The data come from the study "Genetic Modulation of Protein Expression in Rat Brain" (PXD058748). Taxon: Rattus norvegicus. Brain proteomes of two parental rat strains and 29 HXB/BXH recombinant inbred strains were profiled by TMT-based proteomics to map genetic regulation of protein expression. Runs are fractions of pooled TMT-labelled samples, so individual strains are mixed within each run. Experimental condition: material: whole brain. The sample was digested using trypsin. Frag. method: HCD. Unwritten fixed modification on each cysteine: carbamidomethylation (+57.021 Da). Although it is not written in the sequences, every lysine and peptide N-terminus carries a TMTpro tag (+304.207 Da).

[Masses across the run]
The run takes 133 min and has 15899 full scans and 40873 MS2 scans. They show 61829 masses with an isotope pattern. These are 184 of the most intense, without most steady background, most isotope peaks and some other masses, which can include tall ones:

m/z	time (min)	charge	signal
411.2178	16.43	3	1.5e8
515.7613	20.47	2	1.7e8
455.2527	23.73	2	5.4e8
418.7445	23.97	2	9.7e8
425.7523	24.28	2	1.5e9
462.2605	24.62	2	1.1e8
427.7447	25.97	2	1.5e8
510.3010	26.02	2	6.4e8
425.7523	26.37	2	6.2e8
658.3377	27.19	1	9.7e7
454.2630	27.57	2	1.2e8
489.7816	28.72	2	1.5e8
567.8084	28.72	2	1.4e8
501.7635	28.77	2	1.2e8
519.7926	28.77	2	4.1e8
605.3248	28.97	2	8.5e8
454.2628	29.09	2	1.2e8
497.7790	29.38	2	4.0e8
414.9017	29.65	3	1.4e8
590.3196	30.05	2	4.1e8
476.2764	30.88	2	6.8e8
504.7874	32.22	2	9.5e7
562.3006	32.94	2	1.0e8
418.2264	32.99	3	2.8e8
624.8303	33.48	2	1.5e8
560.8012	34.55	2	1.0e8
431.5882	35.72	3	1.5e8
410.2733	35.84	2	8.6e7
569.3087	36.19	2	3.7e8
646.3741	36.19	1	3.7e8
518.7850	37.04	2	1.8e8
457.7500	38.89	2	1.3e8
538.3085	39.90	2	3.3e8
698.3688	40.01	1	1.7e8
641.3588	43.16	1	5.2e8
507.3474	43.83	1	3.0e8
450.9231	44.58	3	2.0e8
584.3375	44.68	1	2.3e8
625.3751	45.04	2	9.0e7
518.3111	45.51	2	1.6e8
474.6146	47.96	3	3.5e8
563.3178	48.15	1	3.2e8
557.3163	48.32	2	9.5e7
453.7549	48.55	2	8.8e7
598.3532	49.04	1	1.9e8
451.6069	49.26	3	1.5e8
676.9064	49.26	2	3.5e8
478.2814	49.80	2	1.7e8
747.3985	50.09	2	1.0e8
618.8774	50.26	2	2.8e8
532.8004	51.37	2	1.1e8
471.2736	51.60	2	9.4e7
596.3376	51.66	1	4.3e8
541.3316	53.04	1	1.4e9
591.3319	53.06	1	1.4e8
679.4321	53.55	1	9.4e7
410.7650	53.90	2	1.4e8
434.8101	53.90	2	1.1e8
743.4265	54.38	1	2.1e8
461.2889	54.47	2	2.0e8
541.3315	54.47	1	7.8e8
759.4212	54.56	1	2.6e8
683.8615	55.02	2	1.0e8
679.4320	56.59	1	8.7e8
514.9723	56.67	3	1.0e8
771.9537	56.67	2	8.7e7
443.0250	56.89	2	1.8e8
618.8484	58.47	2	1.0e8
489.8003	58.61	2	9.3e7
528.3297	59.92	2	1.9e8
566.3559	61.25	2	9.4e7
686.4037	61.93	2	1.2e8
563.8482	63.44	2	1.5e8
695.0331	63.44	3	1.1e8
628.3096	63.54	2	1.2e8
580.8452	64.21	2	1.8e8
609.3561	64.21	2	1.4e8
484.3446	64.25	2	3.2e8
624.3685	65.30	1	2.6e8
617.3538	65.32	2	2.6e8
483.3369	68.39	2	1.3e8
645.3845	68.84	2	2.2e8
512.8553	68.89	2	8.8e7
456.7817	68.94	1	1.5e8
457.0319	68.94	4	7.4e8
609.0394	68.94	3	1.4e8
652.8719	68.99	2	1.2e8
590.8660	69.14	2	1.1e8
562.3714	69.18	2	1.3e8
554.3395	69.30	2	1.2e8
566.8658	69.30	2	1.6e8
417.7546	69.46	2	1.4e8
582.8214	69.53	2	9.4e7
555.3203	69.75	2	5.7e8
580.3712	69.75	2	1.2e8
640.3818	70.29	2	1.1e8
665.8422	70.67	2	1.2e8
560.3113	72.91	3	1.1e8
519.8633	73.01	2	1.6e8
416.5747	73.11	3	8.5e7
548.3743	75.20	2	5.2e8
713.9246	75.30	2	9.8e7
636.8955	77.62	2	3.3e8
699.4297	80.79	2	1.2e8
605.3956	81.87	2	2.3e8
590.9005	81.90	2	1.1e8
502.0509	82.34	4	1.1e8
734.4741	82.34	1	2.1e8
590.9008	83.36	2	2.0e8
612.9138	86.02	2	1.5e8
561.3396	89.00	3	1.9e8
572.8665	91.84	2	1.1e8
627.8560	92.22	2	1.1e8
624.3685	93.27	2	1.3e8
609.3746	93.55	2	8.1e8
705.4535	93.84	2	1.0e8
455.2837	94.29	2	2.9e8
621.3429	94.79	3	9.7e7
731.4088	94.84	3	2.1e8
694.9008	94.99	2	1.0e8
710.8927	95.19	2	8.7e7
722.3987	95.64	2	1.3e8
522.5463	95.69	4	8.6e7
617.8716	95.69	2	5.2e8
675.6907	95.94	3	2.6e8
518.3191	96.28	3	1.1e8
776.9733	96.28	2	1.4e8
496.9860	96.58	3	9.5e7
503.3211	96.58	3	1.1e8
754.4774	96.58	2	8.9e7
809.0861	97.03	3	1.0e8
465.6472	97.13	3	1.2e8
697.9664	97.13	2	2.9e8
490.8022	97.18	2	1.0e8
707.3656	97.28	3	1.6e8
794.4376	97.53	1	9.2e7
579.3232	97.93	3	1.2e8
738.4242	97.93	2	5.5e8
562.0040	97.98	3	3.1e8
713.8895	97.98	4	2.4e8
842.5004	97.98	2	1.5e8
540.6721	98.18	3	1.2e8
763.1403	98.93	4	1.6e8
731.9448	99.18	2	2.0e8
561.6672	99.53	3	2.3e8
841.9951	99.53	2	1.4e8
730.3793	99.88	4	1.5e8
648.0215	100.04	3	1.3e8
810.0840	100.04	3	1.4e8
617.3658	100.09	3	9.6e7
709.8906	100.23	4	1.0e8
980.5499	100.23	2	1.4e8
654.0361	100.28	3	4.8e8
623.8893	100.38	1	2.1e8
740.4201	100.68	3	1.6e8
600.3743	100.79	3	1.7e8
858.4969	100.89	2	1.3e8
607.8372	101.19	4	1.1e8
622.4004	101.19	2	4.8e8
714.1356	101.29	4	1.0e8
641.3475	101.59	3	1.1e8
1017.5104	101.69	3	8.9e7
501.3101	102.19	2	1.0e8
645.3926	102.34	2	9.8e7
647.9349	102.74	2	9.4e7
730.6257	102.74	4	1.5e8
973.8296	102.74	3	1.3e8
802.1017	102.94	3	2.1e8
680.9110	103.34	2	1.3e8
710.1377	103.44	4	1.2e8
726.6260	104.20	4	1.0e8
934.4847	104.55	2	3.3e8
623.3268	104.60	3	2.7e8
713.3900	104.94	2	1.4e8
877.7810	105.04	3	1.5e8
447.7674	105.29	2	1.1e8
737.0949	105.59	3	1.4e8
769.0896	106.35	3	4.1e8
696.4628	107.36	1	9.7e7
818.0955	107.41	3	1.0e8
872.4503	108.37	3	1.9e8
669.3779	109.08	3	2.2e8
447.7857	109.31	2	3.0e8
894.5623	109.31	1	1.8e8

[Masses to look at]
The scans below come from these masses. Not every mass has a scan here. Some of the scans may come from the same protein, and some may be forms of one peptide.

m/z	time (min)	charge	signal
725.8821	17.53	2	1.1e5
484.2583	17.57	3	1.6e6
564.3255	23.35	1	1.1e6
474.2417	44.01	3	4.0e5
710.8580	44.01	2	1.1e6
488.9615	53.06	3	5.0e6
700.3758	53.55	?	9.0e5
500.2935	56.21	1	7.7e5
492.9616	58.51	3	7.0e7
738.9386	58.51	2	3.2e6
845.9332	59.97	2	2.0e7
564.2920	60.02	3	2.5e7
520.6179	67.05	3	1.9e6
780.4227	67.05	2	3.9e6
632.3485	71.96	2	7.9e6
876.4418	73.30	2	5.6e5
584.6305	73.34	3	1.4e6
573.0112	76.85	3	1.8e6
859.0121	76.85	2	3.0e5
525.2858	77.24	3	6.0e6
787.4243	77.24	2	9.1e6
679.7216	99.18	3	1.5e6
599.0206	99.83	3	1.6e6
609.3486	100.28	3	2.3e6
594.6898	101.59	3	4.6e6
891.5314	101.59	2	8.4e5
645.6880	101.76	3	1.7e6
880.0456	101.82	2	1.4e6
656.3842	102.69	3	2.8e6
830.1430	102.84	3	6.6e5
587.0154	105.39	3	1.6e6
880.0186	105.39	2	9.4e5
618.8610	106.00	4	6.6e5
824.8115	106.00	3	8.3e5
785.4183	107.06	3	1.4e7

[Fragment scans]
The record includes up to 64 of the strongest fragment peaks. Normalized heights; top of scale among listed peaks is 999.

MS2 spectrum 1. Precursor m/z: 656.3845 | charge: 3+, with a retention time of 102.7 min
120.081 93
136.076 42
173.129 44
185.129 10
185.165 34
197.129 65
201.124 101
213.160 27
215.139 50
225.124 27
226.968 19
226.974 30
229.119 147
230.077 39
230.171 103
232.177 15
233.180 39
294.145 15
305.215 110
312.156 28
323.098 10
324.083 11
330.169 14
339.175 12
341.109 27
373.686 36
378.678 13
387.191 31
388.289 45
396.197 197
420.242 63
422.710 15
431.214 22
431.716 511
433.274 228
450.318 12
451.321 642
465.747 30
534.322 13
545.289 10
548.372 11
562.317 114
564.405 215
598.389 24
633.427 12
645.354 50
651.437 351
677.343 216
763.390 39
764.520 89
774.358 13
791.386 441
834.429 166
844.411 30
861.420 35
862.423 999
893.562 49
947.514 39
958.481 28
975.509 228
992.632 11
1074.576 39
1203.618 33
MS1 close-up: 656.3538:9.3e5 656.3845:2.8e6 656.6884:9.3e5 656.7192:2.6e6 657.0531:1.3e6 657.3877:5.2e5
Sequences that fit:
* QEDNAIVEISLK | very high
Explained peaks:
- 862.423: b_5
- 451.321: y_1
- 791.386: b_4
- 651.437: y_3
- 433.274: b_1
- 975.509: b_6
- 677.343: b_3
- 564.405: y_2
- 834.429: a_5
- 229.119: VE internal
- 562.317: b_2
- 305.215: whole tag
- 201.124: IS internal
- 764.520: y_4
- 893.562: y_5
- 173.129: IS-CO internal
- 230.077: DN internal
- 763.390: a_4
- 1074.576: b_7
- 947.514: a_6
- 185.165: IV-CO internal
- 1203.618: b_8
- 844.411: b_5-H2O
- 958.481: b_6-NH3
- 312.156: EIS-H2O internal
- 213.160: IV internal
- 330.169: EIS internal
- 534.322: a_2
- 774.358: b_4-NH3
- 633.427: y_3-H2O
- 992.632: y_6
- 185.129: AI internal
- 545.289: b_2-NH3

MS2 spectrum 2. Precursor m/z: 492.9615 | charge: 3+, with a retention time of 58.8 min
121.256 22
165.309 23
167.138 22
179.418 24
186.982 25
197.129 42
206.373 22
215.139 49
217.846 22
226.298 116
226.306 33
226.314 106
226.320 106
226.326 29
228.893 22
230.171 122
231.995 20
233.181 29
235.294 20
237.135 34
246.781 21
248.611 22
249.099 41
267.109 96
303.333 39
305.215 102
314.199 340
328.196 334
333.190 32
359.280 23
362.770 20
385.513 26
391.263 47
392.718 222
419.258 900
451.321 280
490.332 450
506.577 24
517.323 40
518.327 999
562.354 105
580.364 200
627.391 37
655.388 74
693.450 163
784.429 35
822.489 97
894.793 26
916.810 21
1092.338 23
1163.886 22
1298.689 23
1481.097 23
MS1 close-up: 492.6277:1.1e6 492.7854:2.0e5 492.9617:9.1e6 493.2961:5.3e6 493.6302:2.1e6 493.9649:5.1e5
Sequences that fit:
* NVHELEK | very high
Explained peaks:
- 518.327: b_2
- 419.258: b_1
- 490.332: a_2
- 328.196: b_3++
- 451.321: y_1
- 392.718: b_4++
- 580.364: y_2
- 693.450: y_3
- 562.354: y_2-H2O
- 305.215: whole tag
- 822.489: y_4
- 267.109: HE internal
- 655.388: b_3
- 391.263: a_1
- 249.099: HE-H2O internal
- 627.391: a_3
- 784.429: b_4
- 237.135: VH internal

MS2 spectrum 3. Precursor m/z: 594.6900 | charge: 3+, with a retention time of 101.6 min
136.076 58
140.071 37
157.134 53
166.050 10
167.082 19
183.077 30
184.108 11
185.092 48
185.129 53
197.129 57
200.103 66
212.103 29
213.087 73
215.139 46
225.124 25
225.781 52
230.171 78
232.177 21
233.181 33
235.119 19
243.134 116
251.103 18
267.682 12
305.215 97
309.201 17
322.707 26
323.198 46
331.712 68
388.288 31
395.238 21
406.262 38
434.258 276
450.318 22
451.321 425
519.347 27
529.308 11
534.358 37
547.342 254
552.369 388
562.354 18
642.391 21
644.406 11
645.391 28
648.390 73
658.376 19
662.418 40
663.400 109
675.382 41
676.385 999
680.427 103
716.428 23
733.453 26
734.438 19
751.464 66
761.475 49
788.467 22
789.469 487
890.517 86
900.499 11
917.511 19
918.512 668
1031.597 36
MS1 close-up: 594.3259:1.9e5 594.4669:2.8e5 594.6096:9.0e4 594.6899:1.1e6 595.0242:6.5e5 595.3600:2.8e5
Sequences that fit:
* ELELELAQTK | very high
Explained peaks:
- 676.385: b_3
- 918.512: b_5
- 789.469: b_4
- 451.321: y_1
- 552.369: y_2
- 434.258: b_1
- 547.342: b_2
- 243.134: LE internal
- 663.400: y_3-NH3
- 680.427: y_3
- 305.215: whole tag
- 890.517: a_5
- 648.390: a_3
- 331.712: y_3-H2O++
- 751.464: y_4
- 200.103: AQ internal
- 185.129: LA internal
- 157.134: LA-CO internal
- 761.475: a_4
- 215.139: LE-CO internal
- 662.418: y_3-H2O
- 406.262: a_1
- 534.358: y_2-H2O
- 1031.597: b_6
- 519.347: a_2
- 733.453: y_4-H2O
- 225.124: LE-H2O internal
- 734.438: y_4-NH3
- 658.376: b_3-H2O
- 267.682: y_2-H2O++
- 900.499: b_5-H2O

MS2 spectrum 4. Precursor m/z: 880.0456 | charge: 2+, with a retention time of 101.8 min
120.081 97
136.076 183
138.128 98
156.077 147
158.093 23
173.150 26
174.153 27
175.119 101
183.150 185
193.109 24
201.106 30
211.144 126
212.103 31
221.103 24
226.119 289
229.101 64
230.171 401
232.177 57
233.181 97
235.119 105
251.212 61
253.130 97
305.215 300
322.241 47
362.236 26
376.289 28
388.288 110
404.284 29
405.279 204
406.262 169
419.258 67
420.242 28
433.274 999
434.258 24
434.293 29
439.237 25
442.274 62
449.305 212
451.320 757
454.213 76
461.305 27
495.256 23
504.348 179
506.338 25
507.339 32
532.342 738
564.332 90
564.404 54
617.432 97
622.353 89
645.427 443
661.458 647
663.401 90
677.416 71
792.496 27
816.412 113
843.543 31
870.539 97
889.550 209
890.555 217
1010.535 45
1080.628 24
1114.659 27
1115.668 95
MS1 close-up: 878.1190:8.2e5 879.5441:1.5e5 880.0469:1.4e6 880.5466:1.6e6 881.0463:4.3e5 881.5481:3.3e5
Sequences that fit:
* QVLPQPMPIK | very high
Explained peaks:
- 433.274: b_1
- 451.320: y_1
- 532.342: b_2
- 661.458: y_3
- 645.427: b_3
- 305.215: whole tag
- 226.119: PQ internal
- 890.555: y_5 13C
- 889.550: y_5
- 405.279: a_1
- 183.150: LP-CO internal
- 504.348: a_2
- 211.144: LP internal
- 617.432: a_3
- 870.539: b_5
- 454.213: PQPM internal
- 229.101: PM internal
- 564.404: y_2
- 201.106: PM-CO internal
- 434.293: y_1-NH3
- 792.496: y_4
- 1114.659: y_7
- 439.237: PMPI internal
- 1080.628: b_7-H2O

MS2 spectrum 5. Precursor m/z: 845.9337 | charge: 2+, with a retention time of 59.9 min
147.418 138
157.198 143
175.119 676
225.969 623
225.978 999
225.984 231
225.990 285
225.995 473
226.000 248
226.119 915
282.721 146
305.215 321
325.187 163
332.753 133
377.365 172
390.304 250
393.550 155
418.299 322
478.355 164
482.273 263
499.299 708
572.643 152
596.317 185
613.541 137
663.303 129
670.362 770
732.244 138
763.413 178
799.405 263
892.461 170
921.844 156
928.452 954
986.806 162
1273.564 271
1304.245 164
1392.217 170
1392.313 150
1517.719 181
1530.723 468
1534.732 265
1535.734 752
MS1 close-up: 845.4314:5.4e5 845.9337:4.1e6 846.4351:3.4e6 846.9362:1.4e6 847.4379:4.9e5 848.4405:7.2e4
Sequences that fit:
* LTEDEEGNPQVR | very high
Explained peaks:
- 928.452: y_8
- 670.362: y_6
- 499.299: y_4
- 175.119: y_1
- 418.299: b_1
- 305.215: whole tag
- 1273.564: y_11
- 799.405: y_7
- 482.273: y_4-NH3
- 390.304: a_1
- 596.317: y_5-NH3
- 763.413: b_4
- 892.461: b_5
- 325.187: PQV internal

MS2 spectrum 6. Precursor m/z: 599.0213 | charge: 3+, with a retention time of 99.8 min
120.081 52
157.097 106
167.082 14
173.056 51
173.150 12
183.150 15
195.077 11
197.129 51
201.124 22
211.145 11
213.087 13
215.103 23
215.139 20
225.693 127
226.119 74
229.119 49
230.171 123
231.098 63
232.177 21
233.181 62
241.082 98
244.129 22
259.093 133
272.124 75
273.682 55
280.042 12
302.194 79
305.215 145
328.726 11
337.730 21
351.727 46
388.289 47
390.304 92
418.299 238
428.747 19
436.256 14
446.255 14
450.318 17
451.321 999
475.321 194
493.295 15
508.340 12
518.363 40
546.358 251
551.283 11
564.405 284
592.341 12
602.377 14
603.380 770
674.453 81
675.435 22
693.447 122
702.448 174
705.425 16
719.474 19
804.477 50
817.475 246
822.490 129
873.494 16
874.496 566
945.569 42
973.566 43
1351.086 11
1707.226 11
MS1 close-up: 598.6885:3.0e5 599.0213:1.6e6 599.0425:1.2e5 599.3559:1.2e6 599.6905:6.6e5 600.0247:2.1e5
Sequences that fit:
* LGAGVDGVEEIK | very high
Explained peaks:
- 451.321: y_1
- 603.380: b_4
- 874.496: b_7
- 564.405: y_2
- 546.358: b_3
- 817.475: b_6
- 418.299: b_1
- 475.321: b_2
- 702.448: b_5
- 305.215: whole tag
- 259.093: EE internal
- 822.490: y_4
- 693.447: y_3
- 157.097: GV internal
- 241.082: EE-H2O internal
- 390.304: a_1
- 674.453: a_5
- 272.124: GVD internal
- 231.098: EE-CO internal
- 173.056: DG internal
- 804.477: y_4-H2O
- 229.119: VE internal
- 973.566: b_8
- 945.569: a_8
- 518.363: a_3
- 215.103: VD internal
- 675.435: y_3-H2O
- 201.124: VE-CO internal

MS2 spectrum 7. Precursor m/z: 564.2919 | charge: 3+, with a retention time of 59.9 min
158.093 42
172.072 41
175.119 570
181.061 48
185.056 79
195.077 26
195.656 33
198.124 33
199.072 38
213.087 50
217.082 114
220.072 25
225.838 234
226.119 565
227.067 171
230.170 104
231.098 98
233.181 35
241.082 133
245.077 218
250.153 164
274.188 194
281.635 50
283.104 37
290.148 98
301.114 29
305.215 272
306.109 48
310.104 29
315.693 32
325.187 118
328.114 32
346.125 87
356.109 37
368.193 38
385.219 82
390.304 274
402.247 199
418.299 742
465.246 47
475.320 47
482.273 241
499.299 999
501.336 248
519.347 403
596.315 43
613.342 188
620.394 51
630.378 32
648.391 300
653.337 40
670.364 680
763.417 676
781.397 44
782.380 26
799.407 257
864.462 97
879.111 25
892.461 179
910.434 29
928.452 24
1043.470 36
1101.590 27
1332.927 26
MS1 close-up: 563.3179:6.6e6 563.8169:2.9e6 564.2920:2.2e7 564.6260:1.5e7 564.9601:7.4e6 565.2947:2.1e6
The same neutral mass as scan 5, in a different charge state and at about the same time. The peaks in common include that scan's b_1, b_4, b_5, y_1, y_4, y_6, y_7 and y_8.
Sequences that fit:
* LTEDEEGNPQVR | very high
Explained peaks:
- 499.299: y_4
- 418.299: b_1
- 670.364: y_6
- 763.417: b_4
- 175.119: y_1
- 226.119: PQ internal
- 519.347: b_2
- 648.391: b_3
- 390.304: a_1
- 305.215: whole tag
- 799.407: y_7
- 501.336: b_2-H2O
- 482.273: y_4-NH3
- 245.077: ED internal
- 402.247: y_3
- 274.188: y_2
- 613.342: y_5
- 892.461: b_5
- 227.067: ED-H2O internal
- 250.153: y_4++
- 325.187: PQV internal
- 217.082: ED-CO internal
- 231.098: TE internal
- 864.462: a_5
- 346.125: TED internal
- 385.219: y_3-NH3
- 620.394: a_3
- 213.087: TE-H2O internal
- 781.397: y_7-H2O
- 596.315: y_5-NH3
- 158.093: y_1-NH3
- 172.072: GN internal
- 653.337: y_6-NH3
- 283.104: EGN-H2O internal
- 1043.470: y_9
- 198.124: PQ-CO internal
- 630.378: b_3-H2O
- 328.114: TED-H2O internal
- 910.434: y_8-H2O
- 301.114: EGN internal
- 782.380: y_7-NH3
- 928.452: y_8

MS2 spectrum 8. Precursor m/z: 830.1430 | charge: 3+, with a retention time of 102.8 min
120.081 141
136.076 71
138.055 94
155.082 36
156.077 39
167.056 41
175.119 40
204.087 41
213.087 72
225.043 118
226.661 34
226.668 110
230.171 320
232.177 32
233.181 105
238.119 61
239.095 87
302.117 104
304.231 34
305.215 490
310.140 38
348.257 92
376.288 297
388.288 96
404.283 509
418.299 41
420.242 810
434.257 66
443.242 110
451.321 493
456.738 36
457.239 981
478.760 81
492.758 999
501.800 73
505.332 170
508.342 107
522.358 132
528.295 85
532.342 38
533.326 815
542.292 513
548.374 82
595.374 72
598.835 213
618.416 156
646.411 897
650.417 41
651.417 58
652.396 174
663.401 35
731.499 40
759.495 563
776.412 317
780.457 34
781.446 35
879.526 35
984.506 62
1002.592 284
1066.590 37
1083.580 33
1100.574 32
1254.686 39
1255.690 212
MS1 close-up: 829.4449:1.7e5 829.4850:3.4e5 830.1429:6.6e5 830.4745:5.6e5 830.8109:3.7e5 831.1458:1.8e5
Sequences that fit:
* VGEGEHAVLLLPGM[+15.9949]LGSGK | high
Explained peaks:
- 492.758: b_7++
- 457.239: b_6++
- 542.292: b_8++
- 404.283: b_1
- 451.321: y_1
- 305.215: whole tag
- 776.412: b_5
- 376.288: a_1
- 1002.592: y_8-CH4SO
- 598.835: b_9++
- 652.396: y_4
- 508.342: y_2
- 302.117: PGM[+15.9949] internal
- 595.374: y_3
- 984.506: b_7
- 1066.590: y_8
- 1083.580: b_8

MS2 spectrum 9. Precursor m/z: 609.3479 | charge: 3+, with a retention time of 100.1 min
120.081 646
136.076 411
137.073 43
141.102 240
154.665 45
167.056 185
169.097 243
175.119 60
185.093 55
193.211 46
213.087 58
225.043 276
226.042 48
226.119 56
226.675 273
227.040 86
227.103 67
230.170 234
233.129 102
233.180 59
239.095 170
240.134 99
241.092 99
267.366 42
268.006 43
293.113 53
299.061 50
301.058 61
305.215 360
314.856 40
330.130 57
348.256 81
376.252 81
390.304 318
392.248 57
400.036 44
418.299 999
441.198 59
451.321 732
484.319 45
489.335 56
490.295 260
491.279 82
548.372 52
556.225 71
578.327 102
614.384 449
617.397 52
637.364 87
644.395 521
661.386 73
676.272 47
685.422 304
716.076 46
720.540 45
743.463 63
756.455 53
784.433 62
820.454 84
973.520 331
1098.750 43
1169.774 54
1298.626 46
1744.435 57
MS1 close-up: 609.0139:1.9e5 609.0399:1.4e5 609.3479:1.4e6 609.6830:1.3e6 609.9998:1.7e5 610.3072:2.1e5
Sequences that fit:
* LPEVDDPAAYK | very high
Explained peaks:
- 418.299: b_1
- 451.321: y_1
- 644.395: b_3
- 614.384: y_2
- 136.076: immonium Y
- 305.215: whole tag
- 973.520: b_6
- 390.304: a_1
- 685.422: y_3
- 169.097: PA internal
- 141.102: PA-CO internal
- 240.134: PAA internal
- 556.225: PEVDD internal
- 227.103: PE internal
- 743.463: b_4
- 441.198: PEVD internal
- 213.087: DP internal
- 330.130: VDD internal
- 185.093: DP-CO internal
- 756.455: y_4

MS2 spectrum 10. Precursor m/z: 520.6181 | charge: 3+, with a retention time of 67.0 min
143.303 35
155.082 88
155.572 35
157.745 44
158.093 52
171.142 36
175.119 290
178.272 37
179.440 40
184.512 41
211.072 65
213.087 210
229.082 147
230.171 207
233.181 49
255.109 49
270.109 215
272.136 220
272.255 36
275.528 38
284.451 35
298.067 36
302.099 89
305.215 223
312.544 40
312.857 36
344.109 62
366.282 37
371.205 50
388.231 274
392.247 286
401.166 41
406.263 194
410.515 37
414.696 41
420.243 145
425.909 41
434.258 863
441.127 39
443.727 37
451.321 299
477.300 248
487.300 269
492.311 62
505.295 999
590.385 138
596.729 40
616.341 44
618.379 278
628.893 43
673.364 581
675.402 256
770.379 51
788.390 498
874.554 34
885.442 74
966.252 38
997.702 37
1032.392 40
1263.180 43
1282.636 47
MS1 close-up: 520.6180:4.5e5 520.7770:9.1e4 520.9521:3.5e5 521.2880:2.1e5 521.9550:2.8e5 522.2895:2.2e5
Sequences that fit:
* EAIGPDGEVVNR | very high
Explained peaks:
- 505.295: b_2
- 434.258: b_1
- 673.364: y_6
- 788.390: y_7
- 175.119: y_1
- 618.379: b_3
- 388.231: y_3
- 487.300: y_4
- 675.402: b_4
- 477.300: a_2
- 305.215: whole tag
- 272.136: y_2-NH3
- 270.109: GPD internal
- 213.087: PD internal
- 406.263: a_1
- 590.385: a_3
- 302.099: DGE internal
- 155.082: GP internal
- 885.442: y_8
- 158.093: y_1-NH3
- 770.379: y_7-H2O
- 371.205: y_3-NH3
- 616.341: y_5
- 401.166: DGEV internal

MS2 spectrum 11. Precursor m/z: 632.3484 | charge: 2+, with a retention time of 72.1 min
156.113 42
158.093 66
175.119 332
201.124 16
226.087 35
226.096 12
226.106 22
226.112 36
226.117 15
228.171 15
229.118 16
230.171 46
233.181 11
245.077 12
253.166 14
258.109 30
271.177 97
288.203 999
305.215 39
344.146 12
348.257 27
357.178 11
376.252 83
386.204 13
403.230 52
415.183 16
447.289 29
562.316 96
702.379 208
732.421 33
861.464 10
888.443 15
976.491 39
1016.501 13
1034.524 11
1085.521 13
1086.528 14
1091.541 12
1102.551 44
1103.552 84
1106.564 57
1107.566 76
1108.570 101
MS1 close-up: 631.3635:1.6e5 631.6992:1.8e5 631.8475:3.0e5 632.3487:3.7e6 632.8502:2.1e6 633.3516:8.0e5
Sequences that fit:
* AADAVEDLR | very high
Explained peaks:
- 288.203: y_2
- 175.119: y_1
- 702.379: y_6
- 271.177: y_2-NH3
- 562.316: b_3
- 376.252: b_1
- 158.093: y_1-NH3
- 403.230: y_3
- 976.491: b_7
- 305.215: whole tag
- 732.421: b_5
- 258.109: ADA internal
- 447.289: b_2
- 348.257: a_1
- 201.124: VE-CO internal
- 229.118: VE internal
- 415.183: DAVE internal
- 888.443: y_8
- 386.204: y_3-NH3
- 344.146: VED internal
- 245.077: ED internal
- 357.178: ADAV internal
- 861.464: b_6

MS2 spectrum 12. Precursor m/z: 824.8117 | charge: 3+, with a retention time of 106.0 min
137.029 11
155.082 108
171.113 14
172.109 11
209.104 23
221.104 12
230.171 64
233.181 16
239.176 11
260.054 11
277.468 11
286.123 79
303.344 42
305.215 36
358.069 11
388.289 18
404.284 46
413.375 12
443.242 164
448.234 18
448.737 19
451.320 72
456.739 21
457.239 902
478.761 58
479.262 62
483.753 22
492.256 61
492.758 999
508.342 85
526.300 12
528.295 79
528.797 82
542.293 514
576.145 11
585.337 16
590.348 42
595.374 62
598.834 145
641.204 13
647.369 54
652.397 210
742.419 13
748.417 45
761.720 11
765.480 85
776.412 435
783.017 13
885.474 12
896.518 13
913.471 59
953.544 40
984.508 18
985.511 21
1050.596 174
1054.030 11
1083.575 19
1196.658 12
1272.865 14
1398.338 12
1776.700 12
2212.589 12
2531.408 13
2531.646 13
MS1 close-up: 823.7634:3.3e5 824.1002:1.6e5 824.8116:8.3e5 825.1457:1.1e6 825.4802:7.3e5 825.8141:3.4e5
Against scan 8, the neutral mass is about 15.99 Da lighter. Shared peaks include scan 8's b_7++, b_8, b_8++, b_9++, y_1, y_2, y_3 and y_4. Moved by the same mass: scan 8's y_8 to 1050.596.
Sequences that fit:
* VGEGEHAVLLLPGMLGSGK | very high
Explained peaks:
- 492.758: b_7++
- 457.239: b_6++
- 542.293: b_8++
- 776.412: b_5
- 652.397: y_4
- 1050.596: y_8
- 598.834: b_9++
- 155.082: PG internal
- 508.342: y_2
- 765.480: y_5
- 286.123: PGM internal
- 451.320: y_1
- 595.374: y_3
- 913.471: b_6
- 647.369: b_4
- 404.284: b_1
- 748.417: a_5
- 590.348: b_3
- 953.544: y_7
- 305.215: whole tag
- 209.104: HA internal
- 483.753: b_7-H2O++
- 985.511: b_7 13C
- 448.737: b_6-H2O++ 13C
- 1083.575: b_8
- 984.508: b_7
- 448.234: b_6-H2O++
- 171.113: AV internal
- 896.518: y_6
- 885.474: a_6
- 1196.658: b_9

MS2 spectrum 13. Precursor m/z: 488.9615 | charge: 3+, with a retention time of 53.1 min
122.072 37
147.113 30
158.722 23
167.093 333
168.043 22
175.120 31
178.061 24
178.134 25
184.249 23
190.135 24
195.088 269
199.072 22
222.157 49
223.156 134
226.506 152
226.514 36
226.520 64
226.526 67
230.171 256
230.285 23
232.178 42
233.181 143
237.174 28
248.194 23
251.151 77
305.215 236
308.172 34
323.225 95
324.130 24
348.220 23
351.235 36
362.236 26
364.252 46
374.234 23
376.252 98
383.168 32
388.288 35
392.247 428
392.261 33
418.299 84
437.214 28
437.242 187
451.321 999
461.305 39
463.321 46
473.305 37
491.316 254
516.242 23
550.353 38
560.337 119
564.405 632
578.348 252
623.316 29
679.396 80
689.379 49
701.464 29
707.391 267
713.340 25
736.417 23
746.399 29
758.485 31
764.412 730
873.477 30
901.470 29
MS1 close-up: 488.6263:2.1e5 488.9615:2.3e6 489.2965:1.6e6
Sequences that fit:
* SVSEGHLK | very high
Explained peaks:
- 451.321: y_1
- 764.412: b_5
- 564.405: y_2
- 392.247: b_1
- 167.093: GH-CO internal
- 195.088: GH internal
- 707.391: b_4
- 491.316: b_2
- 578.348: b_3
- 305.215: whole tag
- 223.156: HL-CO internal
- 560.337: b_3-H2O
- 679.396: a_4
- 251.151: HL internal
- 689.379: b_4-H2O
- 463.321: a_2
- 364.252: a_1
- 550.353: a_3
- 473.305: b_2-H2O
- 351.235: y_3++
- 308.172: GHL internal
- 758.485: y_4
- 873.477: a_6
- 746.399: b_5-H2O
- 701.464: y_3
- 901.470: b_6
- 437.214: EGHL internal
- 324.130: EGH internal
- 736.417: a_5

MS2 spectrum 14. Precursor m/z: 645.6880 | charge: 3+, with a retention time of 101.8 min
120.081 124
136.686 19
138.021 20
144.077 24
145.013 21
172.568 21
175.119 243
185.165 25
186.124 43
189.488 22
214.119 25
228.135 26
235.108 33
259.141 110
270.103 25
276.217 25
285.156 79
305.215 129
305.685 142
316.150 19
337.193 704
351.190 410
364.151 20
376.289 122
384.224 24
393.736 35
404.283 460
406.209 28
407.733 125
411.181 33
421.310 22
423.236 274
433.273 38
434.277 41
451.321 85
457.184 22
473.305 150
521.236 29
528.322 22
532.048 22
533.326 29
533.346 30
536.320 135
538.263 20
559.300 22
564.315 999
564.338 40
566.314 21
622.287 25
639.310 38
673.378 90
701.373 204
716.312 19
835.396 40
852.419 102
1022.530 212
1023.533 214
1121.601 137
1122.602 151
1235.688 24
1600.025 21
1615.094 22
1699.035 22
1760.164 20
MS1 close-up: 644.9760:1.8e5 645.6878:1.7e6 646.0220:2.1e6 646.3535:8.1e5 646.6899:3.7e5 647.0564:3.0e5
Sequences that fit:
* VCHLVGINVTDFTR | very high
Explained peaks:
- 564.315: b_2
- 404.283: b_1
- 351.190: b_3++
- 423.236: y_3
- 175.119: y_1
- 1023.533: y_9 13C
- 1022.530: y_9
- 701.373: b_3
- 1122.602: y_10 13C
- 1121.601: y_10
- 536.320: a_2
- 305.215: whole tag
- 407.733: b_4++
- 120.081: immonium F
- 376.289: a_1
- 259.141: y_2-NH3
- 852.419: y_7
- 673.378: a_3
- 285.156: GIN internal
- 186.124: NV-CO internal
- 835.396: y_7-NH3
- 639.310: y_5
- 411.181: CHL internal
- 521.236: y_4-NH3
- 406.209: y_3-NH3
- 228.135: IN internal
- 622.287: y_5-NH3
- 214.119: NV internal
- 384.224: VGIN internal
- 538.263: y_4
- 364.151: TDF internal
- 316.150: VTD internal

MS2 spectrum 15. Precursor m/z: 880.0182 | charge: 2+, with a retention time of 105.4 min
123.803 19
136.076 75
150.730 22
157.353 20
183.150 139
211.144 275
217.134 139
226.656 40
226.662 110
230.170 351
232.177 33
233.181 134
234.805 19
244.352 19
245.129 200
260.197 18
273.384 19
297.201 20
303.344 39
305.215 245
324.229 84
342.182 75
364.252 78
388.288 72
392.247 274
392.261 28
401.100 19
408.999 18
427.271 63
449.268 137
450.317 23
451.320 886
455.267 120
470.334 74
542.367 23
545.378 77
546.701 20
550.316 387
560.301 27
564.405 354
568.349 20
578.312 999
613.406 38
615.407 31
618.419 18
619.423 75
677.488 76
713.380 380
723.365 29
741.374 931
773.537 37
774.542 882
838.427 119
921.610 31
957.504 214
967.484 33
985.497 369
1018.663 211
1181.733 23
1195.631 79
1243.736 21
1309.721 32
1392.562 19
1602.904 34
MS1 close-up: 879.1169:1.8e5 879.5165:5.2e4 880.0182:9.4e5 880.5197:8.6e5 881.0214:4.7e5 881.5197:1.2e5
Sequences that fit:
* SGEYPFPLIK | very high
Explained peaks:
- 578.312: b_3
- 741.374: b_4
- 451.320: y_1
- 774.542: y_4
- 550.316: a_3
- 713.380: a_4
- 985.497: b_6
- 564.405: y_2
- 211.144: PL internal
- 392.247: b_1
- 305.215: whole tag
- 957.504: a_6
- 1018.663: y_6
- 245.129: PF internal
- 183.150: PL-CO internal
- 217.134: PF-CO internal
- 449.268: b_2
- 455.267: PFPL internal
- 838.427: b_5
- 324.229: PLI internal
- 1195.631: b_8
- 364.252: a_1
- 677.488: y_3
- 342.182: PFP internal
- 136.076: immonium Y
- 967.484: b_6-H2O
- 921.610: y_5
- 723.365: b_4-H2O
- 560.301: b_3-H2O
- 1181.733: y_7
- 568.349: PFPLI internal

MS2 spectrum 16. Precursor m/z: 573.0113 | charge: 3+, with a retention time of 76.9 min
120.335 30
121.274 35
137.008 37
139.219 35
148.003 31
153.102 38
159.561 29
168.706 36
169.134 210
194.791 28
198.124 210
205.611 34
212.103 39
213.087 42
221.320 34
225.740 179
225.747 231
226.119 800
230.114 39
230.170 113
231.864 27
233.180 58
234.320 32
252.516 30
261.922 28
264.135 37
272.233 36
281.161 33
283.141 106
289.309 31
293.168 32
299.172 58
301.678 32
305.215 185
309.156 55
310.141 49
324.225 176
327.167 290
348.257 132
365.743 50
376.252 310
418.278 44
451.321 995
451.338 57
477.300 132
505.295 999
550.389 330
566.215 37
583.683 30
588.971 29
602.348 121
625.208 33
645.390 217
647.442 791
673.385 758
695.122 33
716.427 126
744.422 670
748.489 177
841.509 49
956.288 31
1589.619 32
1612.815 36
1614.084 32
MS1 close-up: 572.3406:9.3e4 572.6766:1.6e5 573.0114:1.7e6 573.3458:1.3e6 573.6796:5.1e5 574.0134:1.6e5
Sequences that fit:
* AEPAAPQTPVK | very high
Explained peaks:
- 505.295: b_2
- 451.321: y_1
- 226.119: PQ internal
- 647.442: y_3
- 673.385: b_4
- 744.422: b_5
- 550.389: y_2
- 376.252: b_1
- 327.167: PQT internal
- 645.390: a_4
- 198.124: PQ-CO internal
- 305.215: whole tag
- 748.489: y_4
- 324.225: y_3++
- 348.257: a_1
- 477.300: a_2
- 716.427: a_5
- 602.348: b_3
- 309.156: PQT-H2O internal
- 365.743: y_4-H2O++
- 212.103: QT-H2O internal
- 230.114: QT internal

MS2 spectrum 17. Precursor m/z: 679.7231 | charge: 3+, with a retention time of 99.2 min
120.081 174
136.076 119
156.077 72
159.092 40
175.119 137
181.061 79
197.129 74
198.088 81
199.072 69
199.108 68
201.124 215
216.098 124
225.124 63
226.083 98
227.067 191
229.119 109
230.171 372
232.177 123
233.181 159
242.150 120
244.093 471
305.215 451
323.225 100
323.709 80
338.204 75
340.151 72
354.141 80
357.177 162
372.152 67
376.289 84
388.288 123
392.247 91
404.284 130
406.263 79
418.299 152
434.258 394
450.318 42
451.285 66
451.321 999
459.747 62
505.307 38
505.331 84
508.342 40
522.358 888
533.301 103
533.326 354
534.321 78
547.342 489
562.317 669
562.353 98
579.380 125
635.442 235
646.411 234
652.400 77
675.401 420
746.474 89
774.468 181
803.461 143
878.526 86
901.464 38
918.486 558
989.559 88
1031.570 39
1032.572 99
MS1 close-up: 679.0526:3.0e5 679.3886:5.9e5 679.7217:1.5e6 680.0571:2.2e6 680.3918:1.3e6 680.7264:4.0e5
Sequences that fit:
* EQLQDLQDQIAK | very high
Explained peaks:
- 451.321: y_1
- 522.358: y_2
- 562.317: b_2
- 918.486: b_5
- 244.093: QD internal
- 305.215: whole tag
- 675.401: b_3
- 434.258: b_1
- 635.442: y_3
- 201.124: DL-CO internal
- 357.177: LQD internal
- 803.461: b_4
- 216.098: QD-CO internal
- 242.150: QL internal
- 229.119: DL internal
- 746.474: y_4-NH3
- 989.559: y_6-NH3
- 878.526: y_5
- 505.331: y_2-NH3
- 406.263: a_1
- 534.321: a_2
- 372.152: QDQ internal
- 1031.570: b_6
- 901.464: b_5-NH3

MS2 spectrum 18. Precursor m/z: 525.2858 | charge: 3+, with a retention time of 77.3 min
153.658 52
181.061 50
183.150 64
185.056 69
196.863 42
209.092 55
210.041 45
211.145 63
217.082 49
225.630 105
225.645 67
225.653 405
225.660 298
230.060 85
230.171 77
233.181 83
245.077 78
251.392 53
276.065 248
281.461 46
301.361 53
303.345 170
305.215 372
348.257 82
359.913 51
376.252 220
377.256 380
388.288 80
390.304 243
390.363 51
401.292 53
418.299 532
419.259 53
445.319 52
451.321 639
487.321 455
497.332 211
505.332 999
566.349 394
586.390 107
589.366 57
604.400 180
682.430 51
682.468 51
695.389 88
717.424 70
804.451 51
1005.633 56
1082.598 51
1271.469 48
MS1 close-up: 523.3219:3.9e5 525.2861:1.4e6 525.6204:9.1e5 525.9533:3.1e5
Sequences that fit:
* ISVCDEDK | very high
Explained peaks:
- 505.332: b_2
- 451.321: y_1
- 418.299: b_1
- 487.321: b_2-H2O
- 566.349: y_2
- 305.215: whole tag
- 276.065: CD internal
- 390.304: a_1
- 604.400: b_3
- 586.390: b_3-H2O
- 695.389: y_3
- 245.077: DE internal
- 217.082: DE-CO internal

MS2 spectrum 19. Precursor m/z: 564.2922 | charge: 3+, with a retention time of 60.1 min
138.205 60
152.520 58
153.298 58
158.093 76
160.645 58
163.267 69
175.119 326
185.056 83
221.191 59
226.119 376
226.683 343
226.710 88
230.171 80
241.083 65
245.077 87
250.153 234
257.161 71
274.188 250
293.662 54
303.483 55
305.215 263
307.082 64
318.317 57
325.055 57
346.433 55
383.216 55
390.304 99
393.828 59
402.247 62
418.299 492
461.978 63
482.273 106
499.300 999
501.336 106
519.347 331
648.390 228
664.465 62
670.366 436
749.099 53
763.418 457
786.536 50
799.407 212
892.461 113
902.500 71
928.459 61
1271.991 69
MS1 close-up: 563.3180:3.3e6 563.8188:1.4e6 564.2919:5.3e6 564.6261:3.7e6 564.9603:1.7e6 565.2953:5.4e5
Same precursor as scan 7 and at about the same time. The peaks in common include that scan's b_5, y_1, y_2, y_3, y_4, y_4++, y_6 and y_7.
Sequences that fit:
* LTEDEEGNPQVR | very high
Explained peaks:
- 499.300: y_4
- 418.299: b_1
- 763.418: b_4
- 670.366: y_6
- 226.119: PQ internal
- 519.347: b_2
- 175.119: y_1
- 305.215: whole tag
- 274.188: y_2
- 250.153: y_4++
- 648.390: b_3
- 799.407: y_7
- 892.461: b_5
- 482.273: y_4-NH3
- 501.336: b_2-H2O
- 390.304: a_1
- 245.077: ED internal
- 158.093: y_1-NH3
- 257.161: y_2-NH3
- 402.247: y_3

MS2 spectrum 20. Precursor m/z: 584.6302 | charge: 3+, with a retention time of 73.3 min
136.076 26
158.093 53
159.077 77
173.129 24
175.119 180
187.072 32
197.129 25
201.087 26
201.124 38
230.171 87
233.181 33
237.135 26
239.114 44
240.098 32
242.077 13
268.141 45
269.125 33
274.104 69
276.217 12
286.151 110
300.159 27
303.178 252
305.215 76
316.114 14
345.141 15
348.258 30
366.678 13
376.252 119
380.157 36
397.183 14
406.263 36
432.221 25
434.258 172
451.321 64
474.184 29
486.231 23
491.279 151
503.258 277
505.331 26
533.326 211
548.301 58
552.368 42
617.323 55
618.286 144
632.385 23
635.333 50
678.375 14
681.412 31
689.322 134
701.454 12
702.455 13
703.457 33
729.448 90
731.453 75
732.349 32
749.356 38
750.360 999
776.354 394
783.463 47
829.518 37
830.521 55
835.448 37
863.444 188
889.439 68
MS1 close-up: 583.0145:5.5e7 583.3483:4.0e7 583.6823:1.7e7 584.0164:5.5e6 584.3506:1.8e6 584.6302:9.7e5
Sequences that fit:
* ADGSDLISADAEQR | very high
Explained peaks:
- 750.360: b_5
- 776.354: y_7
- 503.258: y_4
- 303.178: y_2
- 863.444: b_6
- 175.119: y_1
- 491.279: b_2
- 618.286: y_5
- 689.322: y_6
- 376.252: b_1
- 286.151: y_2-NH3
- 159.077: SA internal
- 305.215: whole tag
- 274.104: SAD internal
- 889.439: y_8
- 548.301: b_3
- 617.323: b_4-H2O
- 158.093: y_1-NH3
- 635.333: b_4
- 201.124: IS internal
- 835.448: a_6
- 187.072: AD internal
- 732.349: b_5-H2O
- 348.258: a_1
- 201.087: AE internal
- 432.221: y_3
- 173.129: IS-CO internal
- 486.231: y_4-NH3
- 345.141: SADA internal
- 316.114: DAE internal

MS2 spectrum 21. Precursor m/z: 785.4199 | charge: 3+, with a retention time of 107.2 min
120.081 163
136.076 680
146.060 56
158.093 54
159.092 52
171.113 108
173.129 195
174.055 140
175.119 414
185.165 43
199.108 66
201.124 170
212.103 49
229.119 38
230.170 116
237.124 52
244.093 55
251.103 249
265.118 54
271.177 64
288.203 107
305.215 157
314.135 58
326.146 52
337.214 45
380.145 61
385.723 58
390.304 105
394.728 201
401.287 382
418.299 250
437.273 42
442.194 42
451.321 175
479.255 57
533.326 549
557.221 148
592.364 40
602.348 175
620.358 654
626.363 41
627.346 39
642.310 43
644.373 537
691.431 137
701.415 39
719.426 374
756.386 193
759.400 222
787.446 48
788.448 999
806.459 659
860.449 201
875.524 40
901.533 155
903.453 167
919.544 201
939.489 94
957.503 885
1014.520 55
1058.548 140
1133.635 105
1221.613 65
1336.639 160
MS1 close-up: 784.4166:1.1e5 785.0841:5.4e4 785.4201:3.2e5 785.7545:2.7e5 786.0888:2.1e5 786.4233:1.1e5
Sequences that fit:
* IDSVSLVDYTPTDQDLLR | very high
Explained peaks:
- 788.448: b_5-H2O
- 957.503: y_8
- 136.076: immonium Y
- 806.459: b_5
- 620.358: b_3
- 533.326: b_2
- 644.373: y_5
- 175.119: y_1
- 401.287: y_3
- 719.426: b_4
- 418.299: b_1
- 759.400: y_6
- 919.544: b_6
- 860.449: y_7
- 173.129: SL-CO internal
- 602.348: b_3-H2O
- 201.124: SL internal
- 1336.639: y_11
- 305.215: whole tag
- 901.533: b_6-H2O
- 557.221: PTDQD internal
- 1058.548: y_9
- 691.431: a_4
- 171.113: TP-CO internal
- 288.203: y_2
- 1133.635: b_8
- 390.304: a_1
- 939.489: y_8-H2O
- 199.108: TP internal
- 1221.613: y_10
- 271.177: y_2-NH3
- 380.145: DYT internal
- 314.135: PTD internal
- 479.255: y_8++
- 244.093: DQ internal
- 265.118: YT internal
- 158.093: y_1-NH3
- 237.124: YT-CO internal
- 442.194: PTDQ internal
- 626.363: y_5-H2O
- 592.364: a_3
- 701.415: b_4-H2O
- 627.346: y_5-NH3
- 229.119: DL internal

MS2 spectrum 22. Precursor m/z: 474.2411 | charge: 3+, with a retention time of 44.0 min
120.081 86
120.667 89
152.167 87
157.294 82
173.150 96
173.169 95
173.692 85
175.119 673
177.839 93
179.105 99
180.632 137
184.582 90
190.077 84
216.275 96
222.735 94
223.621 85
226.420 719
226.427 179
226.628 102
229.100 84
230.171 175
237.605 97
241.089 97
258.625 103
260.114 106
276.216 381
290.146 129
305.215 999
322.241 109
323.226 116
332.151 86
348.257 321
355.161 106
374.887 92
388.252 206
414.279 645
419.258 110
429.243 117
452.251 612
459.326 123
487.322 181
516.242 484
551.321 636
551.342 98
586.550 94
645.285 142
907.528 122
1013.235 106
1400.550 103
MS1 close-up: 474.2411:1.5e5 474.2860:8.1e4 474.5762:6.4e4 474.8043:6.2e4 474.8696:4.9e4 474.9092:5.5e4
Sequences that fit:
* M[+15.9949]VPQEPEDR | very high
Explained peaks:
- 305.215: whole tag
- 175.119: y_1
- 551.321: b_2
- 452.251: b_1
- 516.242: y_4
- 487.322: b_2-CH4SO
- 645.285: y_5
- 290.146: y_2
- 355.161: PQE internal
- 258.625: y_4++

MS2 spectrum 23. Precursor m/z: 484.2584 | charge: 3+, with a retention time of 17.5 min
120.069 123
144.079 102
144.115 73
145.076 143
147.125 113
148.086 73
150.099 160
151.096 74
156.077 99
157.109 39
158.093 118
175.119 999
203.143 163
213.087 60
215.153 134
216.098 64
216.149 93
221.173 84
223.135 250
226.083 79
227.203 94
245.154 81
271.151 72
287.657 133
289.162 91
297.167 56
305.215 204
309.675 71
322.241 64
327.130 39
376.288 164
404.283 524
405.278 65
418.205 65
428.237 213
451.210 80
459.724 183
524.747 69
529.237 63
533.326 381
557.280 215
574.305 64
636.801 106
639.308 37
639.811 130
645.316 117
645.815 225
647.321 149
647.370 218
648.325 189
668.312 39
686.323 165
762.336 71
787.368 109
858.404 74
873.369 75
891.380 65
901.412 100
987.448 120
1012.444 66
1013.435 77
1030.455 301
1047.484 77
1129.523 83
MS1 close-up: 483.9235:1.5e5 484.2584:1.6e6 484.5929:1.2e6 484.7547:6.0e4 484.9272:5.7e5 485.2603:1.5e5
Sequences that fit:
* VENTEENRR | very high
Explained peaks:
- 175.119: y_1
- 404.283: b_1
- 533.326: b_2
- 1030.455: y_8-NH3
- 223.135: y_3++
- 647.370: b_3
- 557.280: y_4-NH3
- 428.237: y_3-NH3
- 305.215: whole tag
- 459.724: y_7++
- 686.323: y_5-NH3
- 376.288: a_1
- 287.657: y_4++
- 158.093: y_1-NH3
- 787.368: y_6-NH3
- 901.412: y_7-NH3
- 451.210: y_7-NH3++
- 1047.484: y_8
- 271.151: NR internal
- 574.305: y_4
- 216.098: NT internal
- 529.237: EENR internal
- 157.109: y_1-H2O

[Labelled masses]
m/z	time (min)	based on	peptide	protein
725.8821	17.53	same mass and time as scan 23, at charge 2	VENTEENRR	Aldoc (or a close relative)
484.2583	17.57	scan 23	VENTEENRR	Aldoc (or a close relative)
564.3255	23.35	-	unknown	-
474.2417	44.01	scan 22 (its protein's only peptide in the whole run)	M[+15.9949]VPQEPEDR	Camk4 (rests on one peptide)
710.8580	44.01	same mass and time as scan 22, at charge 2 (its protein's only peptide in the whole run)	M[+15.9949]VPQEPEDR	Camk4 (rests on one peptide)
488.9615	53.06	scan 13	SVSEGHLK	Gfap
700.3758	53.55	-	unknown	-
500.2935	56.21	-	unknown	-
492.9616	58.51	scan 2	NVHELEK	Myh11 (or a close relative)
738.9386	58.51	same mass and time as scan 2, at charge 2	NVHELEK	Myh11 (or a close relative)
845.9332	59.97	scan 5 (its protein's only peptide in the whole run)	LTEDEEGNPQVR	Pdhx (rests on one peptide)
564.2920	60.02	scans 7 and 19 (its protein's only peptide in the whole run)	LTEDEEGNPQVR	Pdhx (rests on one peptide)
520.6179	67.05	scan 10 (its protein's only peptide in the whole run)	EAIGPDGEVVNR	Caskin1 (rests on one peptide)
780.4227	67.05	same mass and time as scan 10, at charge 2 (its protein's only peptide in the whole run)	EAIGPDGEVVNR	Caskin1 (rests on one peptide)
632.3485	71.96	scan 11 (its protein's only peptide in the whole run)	AADAVEDLR	Pacsin2 (rests on one peptide)
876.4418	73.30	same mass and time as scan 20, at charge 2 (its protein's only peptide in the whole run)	ADGSDLISADAEQR	Pex5l (rests on one peptide)
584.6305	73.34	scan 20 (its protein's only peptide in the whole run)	ADGSDLISADAEQR	Pex5l (rests on one peptide)
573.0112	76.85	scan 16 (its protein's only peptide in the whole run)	AEPAAPQTPVK	Myl6bl1 (rests on one peptide)
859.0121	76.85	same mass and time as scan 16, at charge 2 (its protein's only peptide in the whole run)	AEPAAPQTPVK	Myl6bl1 (rests on one peptide)
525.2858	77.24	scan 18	ISVCDEDK	Rph3a (or a close relative)
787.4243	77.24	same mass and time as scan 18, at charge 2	ISVCDEDK	Rph3a (or a close relative)
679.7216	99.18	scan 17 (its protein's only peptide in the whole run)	EQLQDLQDQIAK	Golga5 (rests on one peptide)
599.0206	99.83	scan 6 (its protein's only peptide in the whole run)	LGAGVDGVEEIK	Rps6ka2 (rests on one peptide)
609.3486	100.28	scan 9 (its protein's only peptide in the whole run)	LPEVDDPAAYK	Ptprn2 (rests on one peptide)
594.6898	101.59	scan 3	ELELELAQTK	Rabgap1
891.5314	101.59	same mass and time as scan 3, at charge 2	ELELELAQTK	Rabgap1
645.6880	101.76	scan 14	VCHLVGINVTDFTR	Myh11
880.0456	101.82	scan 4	QVLPQPMPIK	Rph3a
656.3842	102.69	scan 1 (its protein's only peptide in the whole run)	QEDNAIVEISLK	Ttc19 (rests on one peptide)
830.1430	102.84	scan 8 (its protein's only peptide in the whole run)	VGEGEHAVLLLPGM[+15.9949]LGSGK	Bphl (rests on one peptide)
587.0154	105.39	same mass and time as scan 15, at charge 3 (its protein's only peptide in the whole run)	SGEYPFPLIK	Acadm (rests on one peptide)
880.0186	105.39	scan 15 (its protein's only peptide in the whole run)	SGEYPFPLIK	Acadm (rests on one peptide)
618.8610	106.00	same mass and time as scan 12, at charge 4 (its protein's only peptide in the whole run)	VGEGEHAVLLLPGMLGSGK	Bphl (rests on one peptide)
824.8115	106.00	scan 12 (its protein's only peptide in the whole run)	VGEGEHAVLLLPGMLGSGK	Bphl (rests on one peptide)
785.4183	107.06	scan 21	IDSVSLVDYTPTDQDLLR	Gnal

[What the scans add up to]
- Scans 2 and 14: 2 peptides of Myosin heavy chain 11 (Myh11, A0A8I5ZNN9). These scans cover residues 388-401 and 1533-1539 of its 1980 residues. 1 of the peptides could also come from a close relative.
- Scans 4 and 18: 2 peptides of Rabphilin-3A (Rph3a, P47709). These scans cover residues 161-170 and 470-477 of its 684 residues. 1 of the peptides could also come from a close relative.